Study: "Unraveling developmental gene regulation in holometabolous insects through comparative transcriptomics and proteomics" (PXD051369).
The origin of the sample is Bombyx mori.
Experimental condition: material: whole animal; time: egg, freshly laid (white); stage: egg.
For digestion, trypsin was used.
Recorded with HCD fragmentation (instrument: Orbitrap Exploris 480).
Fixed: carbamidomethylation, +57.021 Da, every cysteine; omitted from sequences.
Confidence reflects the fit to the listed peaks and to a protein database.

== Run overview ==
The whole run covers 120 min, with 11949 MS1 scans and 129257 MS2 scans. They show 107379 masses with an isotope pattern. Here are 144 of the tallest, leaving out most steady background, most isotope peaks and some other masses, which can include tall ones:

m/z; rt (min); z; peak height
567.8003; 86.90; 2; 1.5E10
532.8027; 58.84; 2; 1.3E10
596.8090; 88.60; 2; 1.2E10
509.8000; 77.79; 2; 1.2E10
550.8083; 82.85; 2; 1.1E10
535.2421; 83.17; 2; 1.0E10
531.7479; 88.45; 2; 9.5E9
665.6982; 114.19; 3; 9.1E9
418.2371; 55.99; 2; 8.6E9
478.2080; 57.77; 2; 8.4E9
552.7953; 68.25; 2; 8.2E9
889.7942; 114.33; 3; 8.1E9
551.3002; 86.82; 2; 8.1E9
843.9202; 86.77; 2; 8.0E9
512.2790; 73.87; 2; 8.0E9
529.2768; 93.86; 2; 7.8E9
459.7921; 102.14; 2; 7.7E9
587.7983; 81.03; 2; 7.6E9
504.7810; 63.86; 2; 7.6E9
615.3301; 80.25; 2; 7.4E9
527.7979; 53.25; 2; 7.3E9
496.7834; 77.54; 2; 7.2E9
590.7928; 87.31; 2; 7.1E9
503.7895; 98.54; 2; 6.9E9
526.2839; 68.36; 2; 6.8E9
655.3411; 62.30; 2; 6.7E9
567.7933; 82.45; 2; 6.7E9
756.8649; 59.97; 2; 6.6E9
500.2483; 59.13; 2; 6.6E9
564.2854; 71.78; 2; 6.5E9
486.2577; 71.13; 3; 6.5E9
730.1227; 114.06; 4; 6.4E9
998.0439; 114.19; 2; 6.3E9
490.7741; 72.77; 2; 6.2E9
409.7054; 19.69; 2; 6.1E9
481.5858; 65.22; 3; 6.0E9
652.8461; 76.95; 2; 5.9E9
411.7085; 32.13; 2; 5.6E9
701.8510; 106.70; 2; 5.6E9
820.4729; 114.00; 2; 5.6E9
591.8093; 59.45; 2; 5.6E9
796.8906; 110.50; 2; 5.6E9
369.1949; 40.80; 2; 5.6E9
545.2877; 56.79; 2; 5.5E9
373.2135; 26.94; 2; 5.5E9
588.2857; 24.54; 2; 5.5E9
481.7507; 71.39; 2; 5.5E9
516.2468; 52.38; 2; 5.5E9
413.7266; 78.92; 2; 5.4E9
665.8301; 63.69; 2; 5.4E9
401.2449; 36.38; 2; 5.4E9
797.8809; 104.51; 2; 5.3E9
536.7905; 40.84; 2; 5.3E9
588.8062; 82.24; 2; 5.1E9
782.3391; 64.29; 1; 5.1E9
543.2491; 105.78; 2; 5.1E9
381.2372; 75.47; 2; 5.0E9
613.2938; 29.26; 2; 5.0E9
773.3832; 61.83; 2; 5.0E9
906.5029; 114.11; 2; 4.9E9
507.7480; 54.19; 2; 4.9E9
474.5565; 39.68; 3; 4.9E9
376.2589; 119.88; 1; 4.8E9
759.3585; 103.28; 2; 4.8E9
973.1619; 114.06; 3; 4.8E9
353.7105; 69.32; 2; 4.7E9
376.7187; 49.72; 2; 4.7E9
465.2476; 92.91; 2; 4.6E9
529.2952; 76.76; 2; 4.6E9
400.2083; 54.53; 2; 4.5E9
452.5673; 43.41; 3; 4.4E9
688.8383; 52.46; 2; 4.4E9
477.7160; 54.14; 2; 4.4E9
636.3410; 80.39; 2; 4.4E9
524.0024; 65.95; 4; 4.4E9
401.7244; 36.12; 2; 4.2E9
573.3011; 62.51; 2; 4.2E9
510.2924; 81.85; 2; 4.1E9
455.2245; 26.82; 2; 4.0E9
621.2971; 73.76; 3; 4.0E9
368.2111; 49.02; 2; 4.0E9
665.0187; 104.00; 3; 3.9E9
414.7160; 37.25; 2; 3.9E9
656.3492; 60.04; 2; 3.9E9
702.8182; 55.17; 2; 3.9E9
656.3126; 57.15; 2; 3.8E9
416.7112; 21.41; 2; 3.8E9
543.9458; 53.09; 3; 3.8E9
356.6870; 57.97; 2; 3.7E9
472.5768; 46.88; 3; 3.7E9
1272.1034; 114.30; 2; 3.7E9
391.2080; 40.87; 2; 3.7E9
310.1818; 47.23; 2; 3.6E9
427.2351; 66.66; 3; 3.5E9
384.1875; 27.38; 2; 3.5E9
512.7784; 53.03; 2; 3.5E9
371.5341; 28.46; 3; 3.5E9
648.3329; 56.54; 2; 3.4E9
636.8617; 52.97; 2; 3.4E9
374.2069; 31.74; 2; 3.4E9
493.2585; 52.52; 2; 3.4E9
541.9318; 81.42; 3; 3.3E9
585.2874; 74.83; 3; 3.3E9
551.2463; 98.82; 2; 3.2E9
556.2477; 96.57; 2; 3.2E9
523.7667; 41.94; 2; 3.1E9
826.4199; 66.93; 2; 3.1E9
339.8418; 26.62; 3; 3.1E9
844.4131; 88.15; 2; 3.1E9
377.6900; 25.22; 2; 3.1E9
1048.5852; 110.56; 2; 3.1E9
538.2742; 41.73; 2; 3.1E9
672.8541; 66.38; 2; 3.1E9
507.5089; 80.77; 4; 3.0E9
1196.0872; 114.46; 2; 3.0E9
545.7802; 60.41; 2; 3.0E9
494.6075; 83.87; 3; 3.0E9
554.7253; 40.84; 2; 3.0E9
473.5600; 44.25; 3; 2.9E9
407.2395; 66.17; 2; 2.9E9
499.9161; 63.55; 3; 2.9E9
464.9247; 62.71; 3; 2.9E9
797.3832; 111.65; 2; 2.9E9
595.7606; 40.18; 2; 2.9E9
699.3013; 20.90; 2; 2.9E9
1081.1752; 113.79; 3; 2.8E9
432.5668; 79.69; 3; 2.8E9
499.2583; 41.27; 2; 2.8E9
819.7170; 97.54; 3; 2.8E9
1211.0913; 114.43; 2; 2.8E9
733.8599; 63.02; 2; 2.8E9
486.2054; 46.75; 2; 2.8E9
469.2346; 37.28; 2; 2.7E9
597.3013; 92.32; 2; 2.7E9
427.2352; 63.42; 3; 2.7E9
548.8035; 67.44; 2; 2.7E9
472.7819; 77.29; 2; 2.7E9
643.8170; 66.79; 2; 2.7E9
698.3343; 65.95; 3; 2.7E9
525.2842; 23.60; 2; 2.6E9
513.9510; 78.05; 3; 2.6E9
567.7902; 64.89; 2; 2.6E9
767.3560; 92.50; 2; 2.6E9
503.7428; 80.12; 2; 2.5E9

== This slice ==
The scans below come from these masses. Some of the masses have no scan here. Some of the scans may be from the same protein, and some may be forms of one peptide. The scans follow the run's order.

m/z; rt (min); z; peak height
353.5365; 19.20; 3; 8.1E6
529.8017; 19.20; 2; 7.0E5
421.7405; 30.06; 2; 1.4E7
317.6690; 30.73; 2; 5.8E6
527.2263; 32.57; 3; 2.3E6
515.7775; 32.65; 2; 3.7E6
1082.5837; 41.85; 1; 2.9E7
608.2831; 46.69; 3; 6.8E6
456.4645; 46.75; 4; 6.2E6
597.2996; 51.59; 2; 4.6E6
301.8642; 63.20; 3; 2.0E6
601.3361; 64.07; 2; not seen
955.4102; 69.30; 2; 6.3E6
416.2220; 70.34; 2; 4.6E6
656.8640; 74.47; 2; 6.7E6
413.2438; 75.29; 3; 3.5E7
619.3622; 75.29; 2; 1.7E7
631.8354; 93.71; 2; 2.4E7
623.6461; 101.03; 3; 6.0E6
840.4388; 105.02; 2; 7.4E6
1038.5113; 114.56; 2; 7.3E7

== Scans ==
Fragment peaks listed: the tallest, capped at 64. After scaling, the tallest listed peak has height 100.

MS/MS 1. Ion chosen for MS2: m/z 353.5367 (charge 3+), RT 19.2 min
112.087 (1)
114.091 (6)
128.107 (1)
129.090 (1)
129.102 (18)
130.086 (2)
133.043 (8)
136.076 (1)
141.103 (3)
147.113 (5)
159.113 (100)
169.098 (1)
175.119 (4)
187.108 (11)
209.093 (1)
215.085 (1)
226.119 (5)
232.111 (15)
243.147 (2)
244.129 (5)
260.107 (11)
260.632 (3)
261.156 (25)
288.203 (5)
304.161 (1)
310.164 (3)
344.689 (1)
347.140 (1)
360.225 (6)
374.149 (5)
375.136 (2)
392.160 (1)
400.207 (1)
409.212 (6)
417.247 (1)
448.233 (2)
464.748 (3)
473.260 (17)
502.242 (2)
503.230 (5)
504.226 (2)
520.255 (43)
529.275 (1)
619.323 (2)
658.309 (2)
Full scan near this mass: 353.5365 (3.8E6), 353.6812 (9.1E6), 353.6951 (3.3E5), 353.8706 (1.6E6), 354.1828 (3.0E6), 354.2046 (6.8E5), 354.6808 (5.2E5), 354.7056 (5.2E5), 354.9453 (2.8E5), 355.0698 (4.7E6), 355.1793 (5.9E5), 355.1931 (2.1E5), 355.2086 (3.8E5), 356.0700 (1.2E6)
Ions assigned:
| m/z | ion |
|---|---|
| 175.119 | y1 +R |
| 288.203 | y2 +I |
| 417.247 | y3 +E |
| 344.689 | y5^2 +RD |
| 409.212 | y6^2 +E |
| 473.260 | y7^2 +K |
| 400.207 | y6-H2O^2 |
| 464.748 | y7-NH3^2 |
| 112.087 | immonium R-NH3 |
ID: IKERDEIR, fairly confident
Protein: Large ribosomal subunit protein uL30 (RpL7, Q5UAT4)

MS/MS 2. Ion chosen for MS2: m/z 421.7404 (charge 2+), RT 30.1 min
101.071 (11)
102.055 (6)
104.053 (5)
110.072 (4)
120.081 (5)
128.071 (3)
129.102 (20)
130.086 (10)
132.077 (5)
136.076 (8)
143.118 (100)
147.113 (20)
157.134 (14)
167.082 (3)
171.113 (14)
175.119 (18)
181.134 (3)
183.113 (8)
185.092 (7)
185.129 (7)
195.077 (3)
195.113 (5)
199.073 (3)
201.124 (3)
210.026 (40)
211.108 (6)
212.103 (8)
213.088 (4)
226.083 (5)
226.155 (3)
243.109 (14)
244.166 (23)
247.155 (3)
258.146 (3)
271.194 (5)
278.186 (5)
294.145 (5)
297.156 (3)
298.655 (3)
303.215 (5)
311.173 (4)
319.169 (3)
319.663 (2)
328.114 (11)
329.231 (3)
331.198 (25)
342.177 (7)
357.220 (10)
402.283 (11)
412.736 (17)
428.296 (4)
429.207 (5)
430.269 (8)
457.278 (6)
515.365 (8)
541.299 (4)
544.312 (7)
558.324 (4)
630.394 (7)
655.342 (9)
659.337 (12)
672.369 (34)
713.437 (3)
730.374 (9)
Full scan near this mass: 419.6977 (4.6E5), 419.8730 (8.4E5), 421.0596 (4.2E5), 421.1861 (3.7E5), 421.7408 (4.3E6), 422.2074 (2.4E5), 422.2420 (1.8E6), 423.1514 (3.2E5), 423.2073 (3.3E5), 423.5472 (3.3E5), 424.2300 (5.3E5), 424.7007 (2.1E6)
Ions assigned:
| m/z | ion |
|---|---|
| 147.113 | y1 +K |
| 244.166 | y2 +P |
| 331.198 | y3 +S |
| 430.269 | y4 +V |
| 558.324 | y5 +Q |
| 672.369 | y6 +N |
| 171.113 | b2 +GI |
| 129.102 | y1-H2O |
| 130.086 | y1-NH3 |
| 226.155 | y2-H2O |
| 541.299 | y5-NH3 |
| 655.342 | y6-NH3 |
| 143.118 | a2 |
| 412.736 | parent-H2O^2 |
| 167.082 | internal SP-H2O |
| 185.092 | internal SP |
| 243.109 | internal NQ |
| 342.177 | internal NQV |
| 429.207 | internal NQVS |
| 101.071 | immonium Q |
ID: GINQVSPK, confident
Protein: Large ribosomal subunit protein uL30 (RpL7, Q5UAT4)

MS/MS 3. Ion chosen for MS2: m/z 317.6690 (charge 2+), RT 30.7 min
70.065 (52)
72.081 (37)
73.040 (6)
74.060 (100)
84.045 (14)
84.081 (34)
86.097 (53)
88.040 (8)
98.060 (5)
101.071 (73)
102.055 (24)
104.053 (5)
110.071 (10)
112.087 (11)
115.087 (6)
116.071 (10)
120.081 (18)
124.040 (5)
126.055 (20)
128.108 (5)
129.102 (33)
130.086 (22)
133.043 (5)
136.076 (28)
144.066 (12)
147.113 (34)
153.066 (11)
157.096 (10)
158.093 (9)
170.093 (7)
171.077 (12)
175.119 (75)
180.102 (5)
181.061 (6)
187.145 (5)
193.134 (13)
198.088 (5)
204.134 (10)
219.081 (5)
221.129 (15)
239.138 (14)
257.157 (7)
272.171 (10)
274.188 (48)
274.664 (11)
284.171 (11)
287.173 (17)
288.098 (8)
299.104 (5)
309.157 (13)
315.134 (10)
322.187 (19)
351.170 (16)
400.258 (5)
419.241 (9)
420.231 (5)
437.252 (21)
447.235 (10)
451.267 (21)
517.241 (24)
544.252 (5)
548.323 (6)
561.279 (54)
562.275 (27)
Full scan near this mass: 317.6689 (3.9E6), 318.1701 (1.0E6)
Ions assigned: no assignments
ID: no reliable match

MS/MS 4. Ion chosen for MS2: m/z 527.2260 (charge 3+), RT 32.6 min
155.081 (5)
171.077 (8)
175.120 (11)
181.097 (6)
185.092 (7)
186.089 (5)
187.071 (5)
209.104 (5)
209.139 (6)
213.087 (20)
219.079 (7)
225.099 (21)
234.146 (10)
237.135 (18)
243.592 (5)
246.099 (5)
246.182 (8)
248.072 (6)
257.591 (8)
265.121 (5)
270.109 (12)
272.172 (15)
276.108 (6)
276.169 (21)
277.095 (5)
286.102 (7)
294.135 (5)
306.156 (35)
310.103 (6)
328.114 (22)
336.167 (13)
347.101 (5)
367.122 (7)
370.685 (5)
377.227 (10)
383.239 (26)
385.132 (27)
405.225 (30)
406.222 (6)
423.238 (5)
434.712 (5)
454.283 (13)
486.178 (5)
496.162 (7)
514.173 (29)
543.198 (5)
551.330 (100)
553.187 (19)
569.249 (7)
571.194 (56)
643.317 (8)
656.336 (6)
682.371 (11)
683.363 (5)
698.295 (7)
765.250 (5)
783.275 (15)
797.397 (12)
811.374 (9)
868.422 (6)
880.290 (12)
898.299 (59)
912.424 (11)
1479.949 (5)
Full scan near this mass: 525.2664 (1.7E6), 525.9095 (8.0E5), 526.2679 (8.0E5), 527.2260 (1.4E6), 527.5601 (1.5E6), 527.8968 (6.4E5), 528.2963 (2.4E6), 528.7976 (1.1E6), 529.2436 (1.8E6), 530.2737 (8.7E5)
Ions assigned:
| m/z | ion |
|---|---|
| 246.182 | y2 +VK |
| 383.239 | y3 +H |
| 454.283 | y4 +A |
| 551.330 | y5 +P |
| 276.169 | y5^2 |
| 682.371 | y6 +M |
| 797.397 | y7 +D |
| 912.424 | y8 +D |
| 225.099 | b2 +HS |
| 385.132 | b3 +C |
| 514.173 | b4 +E |
| 257.591 | b4^2 |
| 571.194 | b5 +G |
| 286.102 | b5^2 |
| 783.275 | b7 +PD |
| 898.299 | b8 +D |
| 367.122 | b3-H2O |
| 496.162 | b4-H2O |
| 553.187 | b5-H2O |
| 277.095 | b5-H2O^2 |
| 880.290 | b8-H2O |
| 486.178 | a4 |
| 543.198 | a5 |
| 155.081 | internal GP |
| 185.092 | internal PD-CO |
| 187.071 | internal EG |
| 209.104 | internal AH |
| 209.139 | internal HV-CO |
| 213.087 | internal PD |
| 237.135 | internal HV |
| 248.072 | internal SC |
| 270.109 | internal GPD |
| 306.156 | internal PAH |
| 328.114 | internal PDD |
| 347.101 | internal CEG |
| 405.225 | internal PAHV |
ID: HSCEGPDDMPAHVK, confident
Protein: Uncharacterized protein (101738183, A0A8R1WL46)

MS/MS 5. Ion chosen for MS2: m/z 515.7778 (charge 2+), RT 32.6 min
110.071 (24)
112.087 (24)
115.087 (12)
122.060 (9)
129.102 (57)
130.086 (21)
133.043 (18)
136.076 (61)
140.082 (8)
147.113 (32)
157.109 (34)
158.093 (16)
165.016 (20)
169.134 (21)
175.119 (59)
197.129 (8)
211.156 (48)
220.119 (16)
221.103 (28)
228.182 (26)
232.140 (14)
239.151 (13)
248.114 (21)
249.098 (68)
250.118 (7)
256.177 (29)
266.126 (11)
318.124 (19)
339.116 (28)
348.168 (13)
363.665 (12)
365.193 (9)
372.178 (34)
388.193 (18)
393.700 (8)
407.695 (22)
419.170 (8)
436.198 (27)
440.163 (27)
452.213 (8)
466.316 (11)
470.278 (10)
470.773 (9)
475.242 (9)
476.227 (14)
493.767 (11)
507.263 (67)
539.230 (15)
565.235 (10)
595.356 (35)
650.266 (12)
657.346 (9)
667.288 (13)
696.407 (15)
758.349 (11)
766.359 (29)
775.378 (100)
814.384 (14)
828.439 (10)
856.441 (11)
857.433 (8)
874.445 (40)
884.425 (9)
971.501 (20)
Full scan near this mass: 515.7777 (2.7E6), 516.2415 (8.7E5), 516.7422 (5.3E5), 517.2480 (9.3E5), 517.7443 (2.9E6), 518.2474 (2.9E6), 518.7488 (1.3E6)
Ions assigned:
| m/z | ion |
|---|---|
| 175.119 | y1 +R |
| 436.198 | y3 +TC |
| 565.235 | y4 +E |
| 775.378 | y6 +PL |
| 388.193 | y6^2 |
| 874.445 | y7 +V |
| 256.177 | b2 +RV |
| 466.316 | b4 +PL |
| 595.356 | b5 +E |
| 696.407 | b6 +T |
| 856.441 | b7 +C |
| 157.109 | y1-H2O |
| 158.093 | y1-NH3 |
| 318.124 | y2-NH3 |
| 419.170 | y3-NH3 |
| 758.349 | y6-NH3 |
| 239.151 | b2-NH3 |
| 228.182 | a2 |
| 828.439 | a7 |
| 507.263 | parent-NH3^2 |
| 112.087 | immonium R-NH3 |
| 133.043 | immonium C(cam) |
ID: RVPLETCR, confident
Protein: small monomeric GTPase (A0A8R2CAH5)

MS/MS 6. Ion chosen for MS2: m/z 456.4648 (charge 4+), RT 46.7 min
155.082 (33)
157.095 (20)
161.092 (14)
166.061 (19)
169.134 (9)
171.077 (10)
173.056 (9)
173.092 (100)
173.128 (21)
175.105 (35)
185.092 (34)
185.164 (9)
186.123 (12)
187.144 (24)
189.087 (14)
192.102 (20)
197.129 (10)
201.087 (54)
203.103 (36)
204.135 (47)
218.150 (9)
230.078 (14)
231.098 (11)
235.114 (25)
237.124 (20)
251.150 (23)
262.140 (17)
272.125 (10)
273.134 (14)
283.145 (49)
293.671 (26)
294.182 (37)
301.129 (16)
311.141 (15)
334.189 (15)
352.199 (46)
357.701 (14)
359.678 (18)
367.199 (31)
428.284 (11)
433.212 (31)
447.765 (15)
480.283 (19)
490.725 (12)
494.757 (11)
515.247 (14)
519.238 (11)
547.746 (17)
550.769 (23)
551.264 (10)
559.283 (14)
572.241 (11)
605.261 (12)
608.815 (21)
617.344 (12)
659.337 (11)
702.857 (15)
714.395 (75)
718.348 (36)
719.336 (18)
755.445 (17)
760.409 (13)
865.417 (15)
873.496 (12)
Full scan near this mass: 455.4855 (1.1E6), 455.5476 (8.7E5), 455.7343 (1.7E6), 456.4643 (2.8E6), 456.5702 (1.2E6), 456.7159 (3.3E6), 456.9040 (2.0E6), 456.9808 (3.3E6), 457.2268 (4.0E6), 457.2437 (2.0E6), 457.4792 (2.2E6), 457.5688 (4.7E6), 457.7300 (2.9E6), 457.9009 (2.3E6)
Ions assigned:
| m/z | ion |
|---|---|
| 262.140 | y2 +DK |
| 718.348 | y6 |
| 359.678 | y6^2 |
| 865.417 | y7 +F |
| 433.212 | y7^2 |
| 490.725 | y8^2 +D |
| 519.238 | y9^2 +G |
| 547.746 | y10^2 +G |
| 605.261 | y11^2 +D |
| 352.199 | b3 +TIH |
| 197.129 | b2-H2O |
| 334.189 | b3-H2O |
| 187.144 | a2 |
ID: TIHYVDGGDFGNREDK, confident
Protein: Large ribosomal subunit protein uL30 (RpL7, Q5UAT4)

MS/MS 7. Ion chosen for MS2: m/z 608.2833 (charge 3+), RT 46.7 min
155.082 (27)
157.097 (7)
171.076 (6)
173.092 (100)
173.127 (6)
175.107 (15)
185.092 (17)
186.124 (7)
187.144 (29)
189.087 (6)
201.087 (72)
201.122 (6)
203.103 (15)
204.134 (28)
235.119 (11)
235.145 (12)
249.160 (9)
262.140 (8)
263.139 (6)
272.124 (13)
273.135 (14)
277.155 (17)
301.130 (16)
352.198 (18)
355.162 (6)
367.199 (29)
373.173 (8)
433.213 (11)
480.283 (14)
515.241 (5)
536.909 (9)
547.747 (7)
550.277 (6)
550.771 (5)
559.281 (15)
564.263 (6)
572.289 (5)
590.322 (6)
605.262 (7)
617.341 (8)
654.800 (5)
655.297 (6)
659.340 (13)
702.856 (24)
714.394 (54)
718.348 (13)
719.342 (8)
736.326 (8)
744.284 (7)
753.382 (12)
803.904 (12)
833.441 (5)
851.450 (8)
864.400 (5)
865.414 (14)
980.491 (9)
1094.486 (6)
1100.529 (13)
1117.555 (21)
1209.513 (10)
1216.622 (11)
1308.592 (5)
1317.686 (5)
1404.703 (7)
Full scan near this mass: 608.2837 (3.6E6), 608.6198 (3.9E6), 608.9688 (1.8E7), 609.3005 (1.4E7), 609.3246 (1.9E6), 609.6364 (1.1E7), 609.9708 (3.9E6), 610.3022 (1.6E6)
Same neutral mass as scan 6, in a different charge state and at about the same time. Recurring here: that scan's b3, y2, y6, y7, y7^2, y10^2 and y11^2.
Ions assigned:
| m/z | ion |
|---|---|
| 262.140 | y2 +DK |
| 718.348 | y6 |
| 865.414 | y7 +F |
| 433.213 | y7^2 |
| 1094.486 | y10 +GGD |
| 547.747 | y10^2 |
| 1209.513 | y11 +D |
| 605.262 | y11^2 |
| 1308.592 | y12 +V |
| 654.800 | y12^2 |
| 736.326 | y13^2 +Y |
| 536.909 | y14^3 +H |
| 352.198 | b3 +TIH |
| 373.173 | y3-H2O |
| 187.144 | a2 |
| 655.297 | y12^2 iso1 |
ID: TIHYVDGGDFGNREDK, fairly confident
Protein: Large ribosomal subunit protein uL30 (RpL7, Q5UAT4)

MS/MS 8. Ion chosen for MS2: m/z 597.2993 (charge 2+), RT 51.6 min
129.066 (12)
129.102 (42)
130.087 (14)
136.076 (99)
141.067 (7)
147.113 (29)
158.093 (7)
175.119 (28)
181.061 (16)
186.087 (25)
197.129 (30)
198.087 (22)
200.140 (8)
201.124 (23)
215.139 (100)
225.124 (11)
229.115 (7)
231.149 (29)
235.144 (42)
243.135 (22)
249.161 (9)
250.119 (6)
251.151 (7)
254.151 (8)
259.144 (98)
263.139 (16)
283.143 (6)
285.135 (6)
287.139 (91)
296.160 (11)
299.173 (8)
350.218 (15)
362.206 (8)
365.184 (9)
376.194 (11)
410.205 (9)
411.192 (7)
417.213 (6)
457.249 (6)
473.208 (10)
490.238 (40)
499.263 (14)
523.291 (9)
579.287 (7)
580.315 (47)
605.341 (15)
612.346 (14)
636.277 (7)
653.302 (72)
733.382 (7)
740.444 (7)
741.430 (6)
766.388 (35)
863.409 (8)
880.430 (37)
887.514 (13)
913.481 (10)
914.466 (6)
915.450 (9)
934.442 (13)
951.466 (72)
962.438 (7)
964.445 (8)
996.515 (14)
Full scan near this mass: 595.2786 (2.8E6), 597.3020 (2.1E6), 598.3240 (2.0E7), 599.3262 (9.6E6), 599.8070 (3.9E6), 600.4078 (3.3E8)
Ions assigned:
| m/z | ion |
|---|---|
| 175.119 | y1 +R |
| 376.194 | y3 +SN |
| 490.238 | y4 +N |
| 653.302 | y5 +Y |
| 766.388 | y6 +L |
| 880.430 | y7 +N |
| 951.466 | y8 +A |
| 243.135 | b2 +EI |
| 158.093 | y1-NH3 |
| 473.208 | y4-NH3 |
| 636.277 | y5-NH3 |
| 863.409 | y7-NH3 |
| 934.442 | y8-NH3 |
| 225.124 | b2-H2O |
| 296.160 | b3-H2O |
| 410.205 | b4-H2O |
| 411.192 | b4-NH3 |
| 523.291 | b5-H2O |
| 215.139 | a2 |
| 186.087 | internal AN |
| 299.173 | internal IAN |
| 136.076 | immonium Y |
ID: EIANLYNSNR, confident
Protein: Protein zwilch (A0A8R2LVN5)

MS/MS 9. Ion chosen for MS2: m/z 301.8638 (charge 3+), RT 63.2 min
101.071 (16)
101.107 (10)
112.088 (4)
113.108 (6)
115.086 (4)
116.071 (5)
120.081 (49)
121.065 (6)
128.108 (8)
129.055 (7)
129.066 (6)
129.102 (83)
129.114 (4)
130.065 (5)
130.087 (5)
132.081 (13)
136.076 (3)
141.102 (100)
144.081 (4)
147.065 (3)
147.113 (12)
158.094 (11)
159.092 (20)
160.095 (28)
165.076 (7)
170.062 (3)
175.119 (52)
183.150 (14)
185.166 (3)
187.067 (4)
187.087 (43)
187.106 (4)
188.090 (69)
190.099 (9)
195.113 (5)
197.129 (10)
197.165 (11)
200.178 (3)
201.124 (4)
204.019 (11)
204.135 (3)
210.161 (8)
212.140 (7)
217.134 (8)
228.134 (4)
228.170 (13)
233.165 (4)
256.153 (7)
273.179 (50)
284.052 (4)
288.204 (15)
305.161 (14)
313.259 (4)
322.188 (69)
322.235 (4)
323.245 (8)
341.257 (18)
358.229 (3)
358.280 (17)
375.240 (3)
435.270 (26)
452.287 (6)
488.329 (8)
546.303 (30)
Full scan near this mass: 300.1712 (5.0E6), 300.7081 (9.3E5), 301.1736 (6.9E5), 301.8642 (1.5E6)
Ions assigned:
| m/z | ion |
|---|---|
| 175.119 | y1 +R |
| 322.188 | y2 +F |
| 435.270 | y3 +L |
| 228.170 | b2 +KV |
| 341.257 | b3 +L |
| 158.094 | y1-NH3 |
| 305.161 | y2-NH3 |
| 546.303 | y4-NH3 |
| 210.161 | b2-H2O |
| 323.245 | b3-H2O |
| 452.287 | b4-NH3 |
| 101.107 | a1 |
| 200.178 | a2 |
| 313.259 | a3 |
| 101.071 | immonium Q |
| 112.088 | immonium R-NH3 |
| 120.081 | immonium F |
| 129.114 | immonium R |
ID: KVLQLFR, confident
Protein: Large ribosomal subunit protein uL30 (RpL7, Q5UAT4)

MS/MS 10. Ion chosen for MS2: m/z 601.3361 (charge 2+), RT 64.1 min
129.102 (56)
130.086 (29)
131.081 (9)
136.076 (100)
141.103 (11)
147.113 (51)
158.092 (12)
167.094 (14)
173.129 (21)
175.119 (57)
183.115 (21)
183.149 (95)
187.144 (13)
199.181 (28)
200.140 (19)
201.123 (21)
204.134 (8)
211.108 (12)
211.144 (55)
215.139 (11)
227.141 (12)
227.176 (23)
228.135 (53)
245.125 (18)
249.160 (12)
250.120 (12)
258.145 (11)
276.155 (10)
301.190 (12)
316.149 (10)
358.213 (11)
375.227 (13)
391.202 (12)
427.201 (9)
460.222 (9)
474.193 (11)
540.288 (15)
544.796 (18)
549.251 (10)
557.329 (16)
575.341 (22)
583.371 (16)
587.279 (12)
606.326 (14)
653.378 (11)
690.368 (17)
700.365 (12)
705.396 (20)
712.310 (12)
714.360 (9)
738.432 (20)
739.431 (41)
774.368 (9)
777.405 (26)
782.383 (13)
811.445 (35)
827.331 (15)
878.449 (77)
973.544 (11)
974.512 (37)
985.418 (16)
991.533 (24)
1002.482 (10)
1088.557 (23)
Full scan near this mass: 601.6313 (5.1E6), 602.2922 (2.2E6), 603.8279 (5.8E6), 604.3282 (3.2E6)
Ions assigned:
| m/z | ion |
|---|---|
| 147.113 | y1 +K |
| 276.155 | y2 +E |
| 375.227 | y3 +V |
| 575.341 | y5 +SI |
| 690.368 | y6 +N[+0.9840] |
| 777.405 | y7 +S |
| 878.449 | y8 +T |
| 991.533 | y9 +I |
| 544.796 | y10^2 +P |
| 211.144 | b2 +IP |
| 129.102 | y1-H2O |
| 130.086 | y1-NH3 |
| 258.145 | y2-H2O |
| 557.329 | y5-H2O |
| 974.512 | y9-NH3 |
| 183.149 | a2 |
| 316.149 | internal N[+0.9840]SI |
ID: IPITSN[+0.9840]SIVEK, confident
Protein: Large ribosomal subunit protein uL30 (RpL7, Q5UAT4)

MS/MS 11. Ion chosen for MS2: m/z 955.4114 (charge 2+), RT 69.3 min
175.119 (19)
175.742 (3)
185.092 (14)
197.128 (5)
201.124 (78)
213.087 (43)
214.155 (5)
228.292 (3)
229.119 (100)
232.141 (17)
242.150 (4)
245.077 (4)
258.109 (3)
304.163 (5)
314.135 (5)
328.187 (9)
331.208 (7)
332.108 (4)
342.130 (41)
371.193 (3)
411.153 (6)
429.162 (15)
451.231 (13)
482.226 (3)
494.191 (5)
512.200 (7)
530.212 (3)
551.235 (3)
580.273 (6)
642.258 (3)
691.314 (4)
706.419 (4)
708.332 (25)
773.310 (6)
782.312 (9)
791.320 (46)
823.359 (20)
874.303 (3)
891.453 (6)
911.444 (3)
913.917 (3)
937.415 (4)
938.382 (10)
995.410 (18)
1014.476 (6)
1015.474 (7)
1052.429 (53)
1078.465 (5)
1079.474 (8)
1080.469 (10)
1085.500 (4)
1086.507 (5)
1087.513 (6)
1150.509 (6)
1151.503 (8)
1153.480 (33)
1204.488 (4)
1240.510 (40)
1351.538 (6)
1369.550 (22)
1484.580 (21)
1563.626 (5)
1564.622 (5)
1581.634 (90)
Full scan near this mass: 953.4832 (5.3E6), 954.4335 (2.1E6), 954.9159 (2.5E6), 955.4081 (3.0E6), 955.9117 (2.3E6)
Ions assigned: no assignments
ID: unknown

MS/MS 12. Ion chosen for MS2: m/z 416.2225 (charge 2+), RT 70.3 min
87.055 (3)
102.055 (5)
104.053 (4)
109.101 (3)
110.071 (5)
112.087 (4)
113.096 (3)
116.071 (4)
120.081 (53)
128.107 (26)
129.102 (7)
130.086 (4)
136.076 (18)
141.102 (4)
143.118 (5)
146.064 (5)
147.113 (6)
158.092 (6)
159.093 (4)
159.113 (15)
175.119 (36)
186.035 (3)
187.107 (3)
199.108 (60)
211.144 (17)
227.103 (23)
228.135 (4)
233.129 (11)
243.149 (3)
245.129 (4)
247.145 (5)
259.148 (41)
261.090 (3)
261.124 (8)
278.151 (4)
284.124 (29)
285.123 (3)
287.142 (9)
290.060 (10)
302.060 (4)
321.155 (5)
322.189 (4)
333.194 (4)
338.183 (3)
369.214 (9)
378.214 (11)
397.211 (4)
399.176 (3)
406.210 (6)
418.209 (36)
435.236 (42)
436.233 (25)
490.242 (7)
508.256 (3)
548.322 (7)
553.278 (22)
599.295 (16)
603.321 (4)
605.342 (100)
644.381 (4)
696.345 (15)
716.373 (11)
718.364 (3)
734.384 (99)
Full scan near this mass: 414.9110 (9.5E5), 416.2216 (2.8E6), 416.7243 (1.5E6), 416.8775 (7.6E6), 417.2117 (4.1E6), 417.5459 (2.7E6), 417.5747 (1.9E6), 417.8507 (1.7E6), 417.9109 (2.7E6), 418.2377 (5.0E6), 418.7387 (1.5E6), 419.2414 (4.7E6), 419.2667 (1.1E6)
Ions assigned:
| m/z | ion |
|---|---|
| 175.119 | y1 +R |
| 338.183 | y2 +Y |
| 435.236 | y3 +P |
| 548.322 | y4 +L |
| 605.342 | y5 +G |
| 734.384 | y6 +E |
| 227.103 | b2 +PE |
| 284.124 | b3 +G |
| 397.211 | b4 +L |
| 158.092 | y1-NH3 |
| 321.155 | y2-NH3 |
| 418.209 | y3-NH3 |
| 716.373 | y6-H2O |
| 199.108 | a2 |
| 369.214 | a4 |
| 211.144 | internal LP |
| 233.129 | internal PY-CO |
| 261.124 | internal PY |
| 102.055 | immonium E |
| 112.087 | immonium R-NH3 |
| 136.076 | immonium Y |
ID: PEGLPYR, confident
Protein: Uncharacterized protein (101738183, A0A8R1WL46)

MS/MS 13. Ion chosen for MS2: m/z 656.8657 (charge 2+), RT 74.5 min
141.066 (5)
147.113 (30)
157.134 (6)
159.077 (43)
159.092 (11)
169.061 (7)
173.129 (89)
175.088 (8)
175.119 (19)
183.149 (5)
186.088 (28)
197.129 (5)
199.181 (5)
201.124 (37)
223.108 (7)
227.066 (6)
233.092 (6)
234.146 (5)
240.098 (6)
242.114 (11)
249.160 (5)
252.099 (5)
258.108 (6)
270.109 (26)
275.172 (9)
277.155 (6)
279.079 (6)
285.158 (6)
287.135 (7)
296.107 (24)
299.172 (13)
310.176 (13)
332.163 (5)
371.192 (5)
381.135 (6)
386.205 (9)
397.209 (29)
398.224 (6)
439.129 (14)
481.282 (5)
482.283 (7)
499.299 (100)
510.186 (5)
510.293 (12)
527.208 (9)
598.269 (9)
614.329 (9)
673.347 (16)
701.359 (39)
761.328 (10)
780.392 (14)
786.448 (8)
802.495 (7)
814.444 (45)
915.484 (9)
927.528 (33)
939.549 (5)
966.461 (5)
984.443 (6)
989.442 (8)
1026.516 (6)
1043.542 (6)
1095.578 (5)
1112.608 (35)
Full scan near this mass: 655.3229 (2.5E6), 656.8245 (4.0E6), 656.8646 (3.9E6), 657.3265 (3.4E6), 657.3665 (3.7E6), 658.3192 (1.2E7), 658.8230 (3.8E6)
Ions assigned:
| m/z | ion |
|---|---|
| 175.119 | y1 +R |
| 499.299 | y4 +PVQ |
| 614.329 | y5 +D |
| 701.359 | y6 +S |
| 927.528 | y8 +LL |
| 1112.608 | y10 +GQ |
| 201.124 | b2 +TV |
| 386.205 | b4 +GQ |
| 1095.578 | y10-NH3 |
| 481.282 | b5-H2O |
| 173.129 | a2 |
| 186.088 | internal GQ |
| 197.129 | internal PV |
| 285.158 | internal VGQ |
| 299.172 | internal GQL |
ID: TVGQLLSDPVQR, confident
Protein: Protein zwilch (A0A8R2LVN5)

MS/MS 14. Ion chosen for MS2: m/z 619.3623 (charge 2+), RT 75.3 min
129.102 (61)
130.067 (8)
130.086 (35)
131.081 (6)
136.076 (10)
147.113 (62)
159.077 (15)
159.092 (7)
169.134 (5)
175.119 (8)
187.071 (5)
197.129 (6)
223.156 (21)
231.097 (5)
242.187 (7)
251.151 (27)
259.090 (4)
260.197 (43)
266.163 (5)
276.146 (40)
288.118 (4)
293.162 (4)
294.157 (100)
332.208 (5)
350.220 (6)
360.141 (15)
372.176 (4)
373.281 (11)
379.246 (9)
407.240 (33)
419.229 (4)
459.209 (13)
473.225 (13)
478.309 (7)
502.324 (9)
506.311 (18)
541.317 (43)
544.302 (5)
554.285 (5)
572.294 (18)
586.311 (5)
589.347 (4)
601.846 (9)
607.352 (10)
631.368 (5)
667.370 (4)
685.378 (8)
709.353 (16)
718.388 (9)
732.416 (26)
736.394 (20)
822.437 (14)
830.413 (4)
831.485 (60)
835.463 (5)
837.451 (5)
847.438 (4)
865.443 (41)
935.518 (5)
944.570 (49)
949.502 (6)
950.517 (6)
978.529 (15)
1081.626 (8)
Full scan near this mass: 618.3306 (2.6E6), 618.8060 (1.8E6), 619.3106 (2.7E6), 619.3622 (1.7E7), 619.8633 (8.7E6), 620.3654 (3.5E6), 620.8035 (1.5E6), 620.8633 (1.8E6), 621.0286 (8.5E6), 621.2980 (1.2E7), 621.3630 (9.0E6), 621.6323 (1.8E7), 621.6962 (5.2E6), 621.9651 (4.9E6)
Ions assigned:
| m/z | ion |
|---|---|
| 147.113 | y1 +K |
| 260.197 | y2 +L |
| 373.281 | y3 +I |
| 502.324 | y4 +E |
| 631.368 | y5 +E |
| 732.416 | y6 +T |
| 831.485 | y7 +V |
| 944.570 | y8 +L |
| 1081.626 | y9 +H |
| 541.317 | y9^2 |
| 294.157 | b3 +GVH |
| 407.240 | b4 +L |
| 506.311 | b5 +V |
| 607.352 | b6 +T |
| 736.394 | b7 +E |
| 865.443 | b8 +E |
| 978.529 | b9 +I |
| 130.086 | y1-NH3 |
| 242.187 | y2-H2O |
| 276.146 | b3-H2O |
| 589.347 | b6-H2O |
| 718.388 | b7-H2O |
| 847.438 | b8-H2O |
| 129.102 | a2 |
| 266.163 | a3 |
| 379.246 | a4 |
| 837.451 | a8 |
| 223.156 | internal HL-CO |
| 231.097 | internal TE |
| 251.151 | internal HL |
| 350.220 | internal VHL |
| 360.141 | internal TEE |
| 372.176 | internal EEI |
| 459.209 | internal VTEE |
| 473.225 | internal TEEI |
ID: GVHLVTEEILK, confident
Protein: Uncharacterized protein (101738183, A0A8R1WL46)

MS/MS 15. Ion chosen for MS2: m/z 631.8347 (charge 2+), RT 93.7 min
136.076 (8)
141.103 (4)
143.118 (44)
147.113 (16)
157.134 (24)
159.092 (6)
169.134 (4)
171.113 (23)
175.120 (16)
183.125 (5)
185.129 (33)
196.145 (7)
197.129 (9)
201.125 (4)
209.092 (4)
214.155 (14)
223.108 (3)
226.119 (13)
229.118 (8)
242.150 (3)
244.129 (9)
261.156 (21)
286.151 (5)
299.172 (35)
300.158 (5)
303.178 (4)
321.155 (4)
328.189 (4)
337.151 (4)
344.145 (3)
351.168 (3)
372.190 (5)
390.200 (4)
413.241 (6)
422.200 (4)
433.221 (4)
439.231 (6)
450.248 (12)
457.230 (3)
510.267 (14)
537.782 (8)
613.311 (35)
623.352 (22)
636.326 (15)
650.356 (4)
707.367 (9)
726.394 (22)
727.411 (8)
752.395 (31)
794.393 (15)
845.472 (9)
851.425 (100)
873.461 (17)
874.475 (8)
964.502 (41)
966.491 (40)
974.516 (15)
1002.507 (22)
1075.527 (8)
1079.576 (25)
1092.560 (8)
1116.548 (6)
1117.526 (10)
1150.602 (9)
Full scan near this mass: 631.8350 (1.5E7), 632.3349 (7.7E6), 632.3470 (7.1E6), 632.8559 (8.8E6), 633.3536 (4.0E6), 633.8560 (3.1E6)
Ions assigned:
| m/z | ion |
|---|---|
| 175.120 | y1 +R |
| 303.178 | y2 +Q |
| 450.248 | y3 +F |
| 636.326 | y4 +W |
| 707.367 | y5 +A |
| 794.393 | y6 +S |
| 851.425 | y7 +G |
| 964.502 | y8 +I |
| 1092.560 | y9 +Q |
| 171.113 | b2 +GI |
| 299.172 | b3 +Q |
| 286.151 | y2-NH3 |
| 433.221 | y3-NH3 |
| 1075.527 | y9-NH3 |
| 537.782 | y9-H2O^2 |
| 143.118 | a2 |
| 159.092 | immonium W |
ID: GIQIGSAWFQR, confident
Protein: Uncharacterized protein (101738183, A0A8R1WL46)
Probable co-eluting peptide: LALDVEIATYR, charge 2, m/z 632.35; its peaks: b2 185.129, b4 413.241, y3 439.231, y4 510.267, y5 623.352, y6 752.395, y8 966.491, y9 1079.576

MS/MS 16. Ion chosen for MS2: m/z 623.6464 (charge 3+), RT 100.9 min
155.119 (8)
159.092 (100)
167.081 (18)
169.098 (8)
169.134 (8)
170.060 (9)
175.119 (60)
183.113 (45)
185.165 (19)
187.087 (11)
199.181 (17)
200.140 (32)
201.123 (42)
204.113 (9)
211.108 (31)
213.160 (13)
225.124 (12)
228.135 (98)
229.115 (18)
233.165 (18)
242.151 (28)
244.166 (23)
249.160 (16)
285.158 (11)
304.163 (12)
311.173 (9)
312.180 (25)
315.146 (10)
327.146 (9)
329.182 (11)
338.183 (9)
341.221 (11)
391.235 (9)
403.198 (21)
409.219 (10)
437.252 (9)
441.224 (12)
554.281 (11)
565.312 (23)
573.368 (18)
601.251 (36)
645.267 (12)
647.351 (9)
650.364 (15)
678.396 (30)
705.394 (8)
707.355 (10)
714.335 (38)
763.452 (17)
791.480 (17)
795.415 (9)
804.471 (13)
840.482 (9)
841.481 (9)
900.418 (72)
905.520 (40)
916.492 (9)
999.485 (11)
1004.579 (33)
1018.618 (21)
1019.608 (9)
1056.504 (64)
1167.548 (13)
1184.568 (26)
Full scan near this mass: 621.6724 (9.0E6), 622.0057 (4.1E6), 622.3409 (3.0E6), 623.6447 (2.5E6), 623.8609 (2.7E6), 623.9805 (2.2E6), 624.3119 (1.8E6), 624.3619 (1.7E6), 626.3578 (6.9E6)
Ions assigned:
| m/z | ion |
|---|---|
| 175.119 | y1 +R |
| 312.180 | y2 +H |
| 441.224 | y3 +E |
| 601.251 | y4 +C |
| 714.335 | y5 +L |
| 900.418 | y6 +W |
| 999.485 | y7 +V |
| 1056.504 | y8 +G |
| 1184.568 | y9 +Q |
| 228.135 | b2 +LN |
| 341.221 | b3 +L |
| 1167.548 | y9-NH3 |
| 211.108 | b2-NH3 |
| 795.415 | b7-H2O |
| 200.140 | a2 |
| 285.158 | internal NLG |
| 315.146 | internal WQ |
| 159.092 | immonium W |
ID: LNLGTWQGVWLCEHR, confident
Protein: Uncharacterized protein (101738183, A0A8R1WL46)
Probable co-eluting peptide: EVINLLQVYR, charge 2, m/z 623.86; its peaks: y2 338.183, y3 437.252, y4 565.312, y5 678.396, y6 791.480, y7 905.520

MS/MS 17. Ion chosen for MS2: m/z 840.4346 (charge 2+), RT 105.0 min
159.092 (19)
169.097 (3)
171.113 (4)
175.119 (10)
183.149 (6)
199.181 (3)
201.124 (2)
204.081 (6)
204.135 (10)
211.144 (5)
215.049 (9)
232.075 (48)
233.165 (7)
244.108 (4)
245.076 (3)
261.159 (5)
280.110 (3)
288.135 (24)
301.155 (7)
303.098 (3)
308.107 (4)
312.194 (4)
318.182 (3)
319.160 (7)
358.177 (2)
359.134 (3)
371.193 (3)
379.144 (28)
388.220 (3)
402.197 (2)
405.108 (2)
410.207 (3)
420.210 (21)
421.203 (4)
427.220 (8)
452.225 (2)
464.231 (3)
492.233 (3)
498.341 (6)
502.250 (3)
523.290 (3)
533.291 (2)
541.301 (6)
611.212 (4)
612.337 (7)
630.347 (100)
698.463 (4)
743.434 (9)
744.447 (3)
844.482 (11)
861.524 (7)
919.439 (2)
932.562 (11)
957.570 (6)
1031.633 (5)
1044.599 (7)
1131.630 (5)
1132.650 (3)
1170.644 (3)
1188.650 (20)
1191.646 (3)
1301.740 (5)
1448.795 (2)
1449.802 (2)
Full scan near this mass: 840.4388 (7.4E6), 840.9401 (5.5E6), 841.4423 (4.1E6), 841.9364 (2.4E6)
Ions assigned:
| m/z | ion |
|---|---|
| 204.135 | y2 +GK |
| 319.160 | y3 +D |
| 420.210 | y4 +T |
| 533.291 | y5 +I |
| 630.347 | y6 +P |
| 743.434 | y7 +I |
| 844.482 | y8 +T |
| 957.570 | y9 +L |
| 1044.599 | y10 +S |
| 1131.630 | y11 +S |
| 1188.650 | y12 +G |
| 1301.740 | y13 +L |
| 1448.795 | y14 +F |
| 232.075 | b2 +AC |
| 379.144 | b3 +F |
| 492.233 | b4 +L |
| 301.155 | y3-H2O |
| 402.197 | y4-H2O |
| 612.337 | y6-H2O |
| 1170.644 | y12-H2O |
| 919.439 | b9-H2O |
| 204.081 | a2 |
| 464.231 | a4 |
| 171.113 | internal LG |
| 183.149 | internal IP-CO |
| 201.124 | internal SL |
| 211.144 | internal IP |
| 233.165 | internal FL-CO |
| 261.159 | internal FL |
| 280.110 | internal CF-CO |
| 308.107 | internal CF |
| 312.194 | internal TIP |
| 318.182 | internal FLG |
| 427.220 | internal PITD |
| 1449.802 | y14 iso1 |
ID: ACFLGSSLTIPITDGK, confident
Protein: Uncharacterized protein (101738183, A0A8R1WL46)

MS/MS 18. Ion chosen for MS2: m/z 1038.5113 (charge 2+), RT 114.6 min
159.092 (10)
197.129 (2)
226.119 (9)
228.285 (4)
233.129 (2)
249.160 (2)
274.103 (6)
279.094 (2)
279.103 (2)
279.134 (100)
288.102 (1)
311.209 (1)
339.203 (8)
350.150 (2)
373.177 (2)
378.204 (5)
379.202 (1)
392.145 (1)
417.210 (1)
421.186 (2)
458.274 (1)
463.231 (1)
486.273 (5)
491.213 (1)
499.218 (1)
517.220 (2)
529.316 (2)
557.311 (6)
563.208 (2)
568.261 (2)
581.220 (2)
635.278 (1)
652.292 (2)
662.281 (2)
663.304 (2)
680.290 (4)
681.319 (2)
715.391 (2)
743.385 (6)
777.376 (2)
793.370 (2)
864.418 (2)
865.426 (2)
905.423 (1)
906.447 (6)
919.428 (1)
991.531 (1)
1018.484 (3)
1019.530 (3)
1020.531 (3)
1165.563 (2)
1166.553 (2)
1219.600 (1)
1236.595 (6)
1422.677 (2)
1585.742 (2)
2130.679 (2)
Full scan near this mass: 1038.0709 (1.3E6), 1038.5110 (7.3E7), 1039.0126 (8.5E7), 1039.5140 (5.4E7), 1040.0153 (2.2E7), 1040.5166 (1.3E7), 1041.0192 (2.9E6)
Ions assigned: no assignments
ID: unassigned

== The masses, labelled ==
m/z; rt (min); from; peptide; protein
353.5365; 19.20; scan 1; IKERDEIR; RpL7
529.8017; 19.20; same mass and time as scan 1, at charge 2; IKERDEIR; RpL7
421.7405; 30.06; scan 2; GINQVSPK; RpL7
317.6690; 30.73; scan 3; unassigned; -
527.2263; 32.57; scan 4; HSCEGPDDMPAHVK; Uncharacterized protein (A0A8R1WL46)
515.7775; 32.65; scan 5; RVPLETCR; small monomeric GTPase (A0A8R2CAH5)
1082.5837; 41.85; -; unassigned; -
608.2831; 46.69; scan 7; TIHYVDGGDFGNREDK; RpL7
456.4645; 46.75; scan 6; TIHYVDGGDFGNREDK; RpL7
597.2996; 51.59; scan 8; EIANLYNSNR; Protein zwilch (A0A8R2LVN5)
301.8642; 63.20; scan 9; KVLQLFR; RpL7
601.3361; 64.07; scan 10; IPITSN[+0.9840]SIVEK; RpL7
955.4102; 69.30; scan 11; unassigned; -
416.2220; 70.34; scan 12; PEGLPYR; Uncharacterized protein (A0A8R1WL46)
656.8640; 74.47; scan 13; TVGQLLSDPVQR; Protein zwilch (A0A8R2LVN5)
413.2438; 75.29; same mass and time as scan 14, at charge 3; GVHLVTEEILK; Uncharacterized protein (A0A8R1WL46)
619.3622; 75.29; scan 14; GVHLVTEEILK; Uncharacterized protein (A0A8R1WL46)
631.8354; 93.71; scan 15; GIQIGSAWFQR; Uncharacterized protein (A0A8R1WL46)
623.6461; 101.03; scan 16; LNLGTWQGVWLCEHR; Uncharacterized protein (A0A8R1WL46)
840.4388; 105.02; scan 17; ACFLGSSLTIPITDGK; Uncharacterized protein (A0A8R1WL46)
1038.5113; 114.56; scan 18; unassigned; -

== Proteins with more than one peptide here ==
- Scans 1, 2, 6, 7, 9 and 10: 5 peptides of Large ribosomal subunit protein uL30 (RpL7, Q5UAT4). These scans cover residues 84-91, 118-125, 128-134, 188-198 and 245-260 of its 269 residues.
- Scans 4, 12, 14, 15, 16 and 17: 6 peptides of Uncharacterized protein (101738183, A0A8R1WL46). These scans cover residues 6-16, 26-36 and 83-134 of its 165 residues.
- Scans 8 and 13: 2 peptides of Protein zwilch (A0A8R2LVN5). These scans cover residues 111-120 and 604-615 of its 714 residues.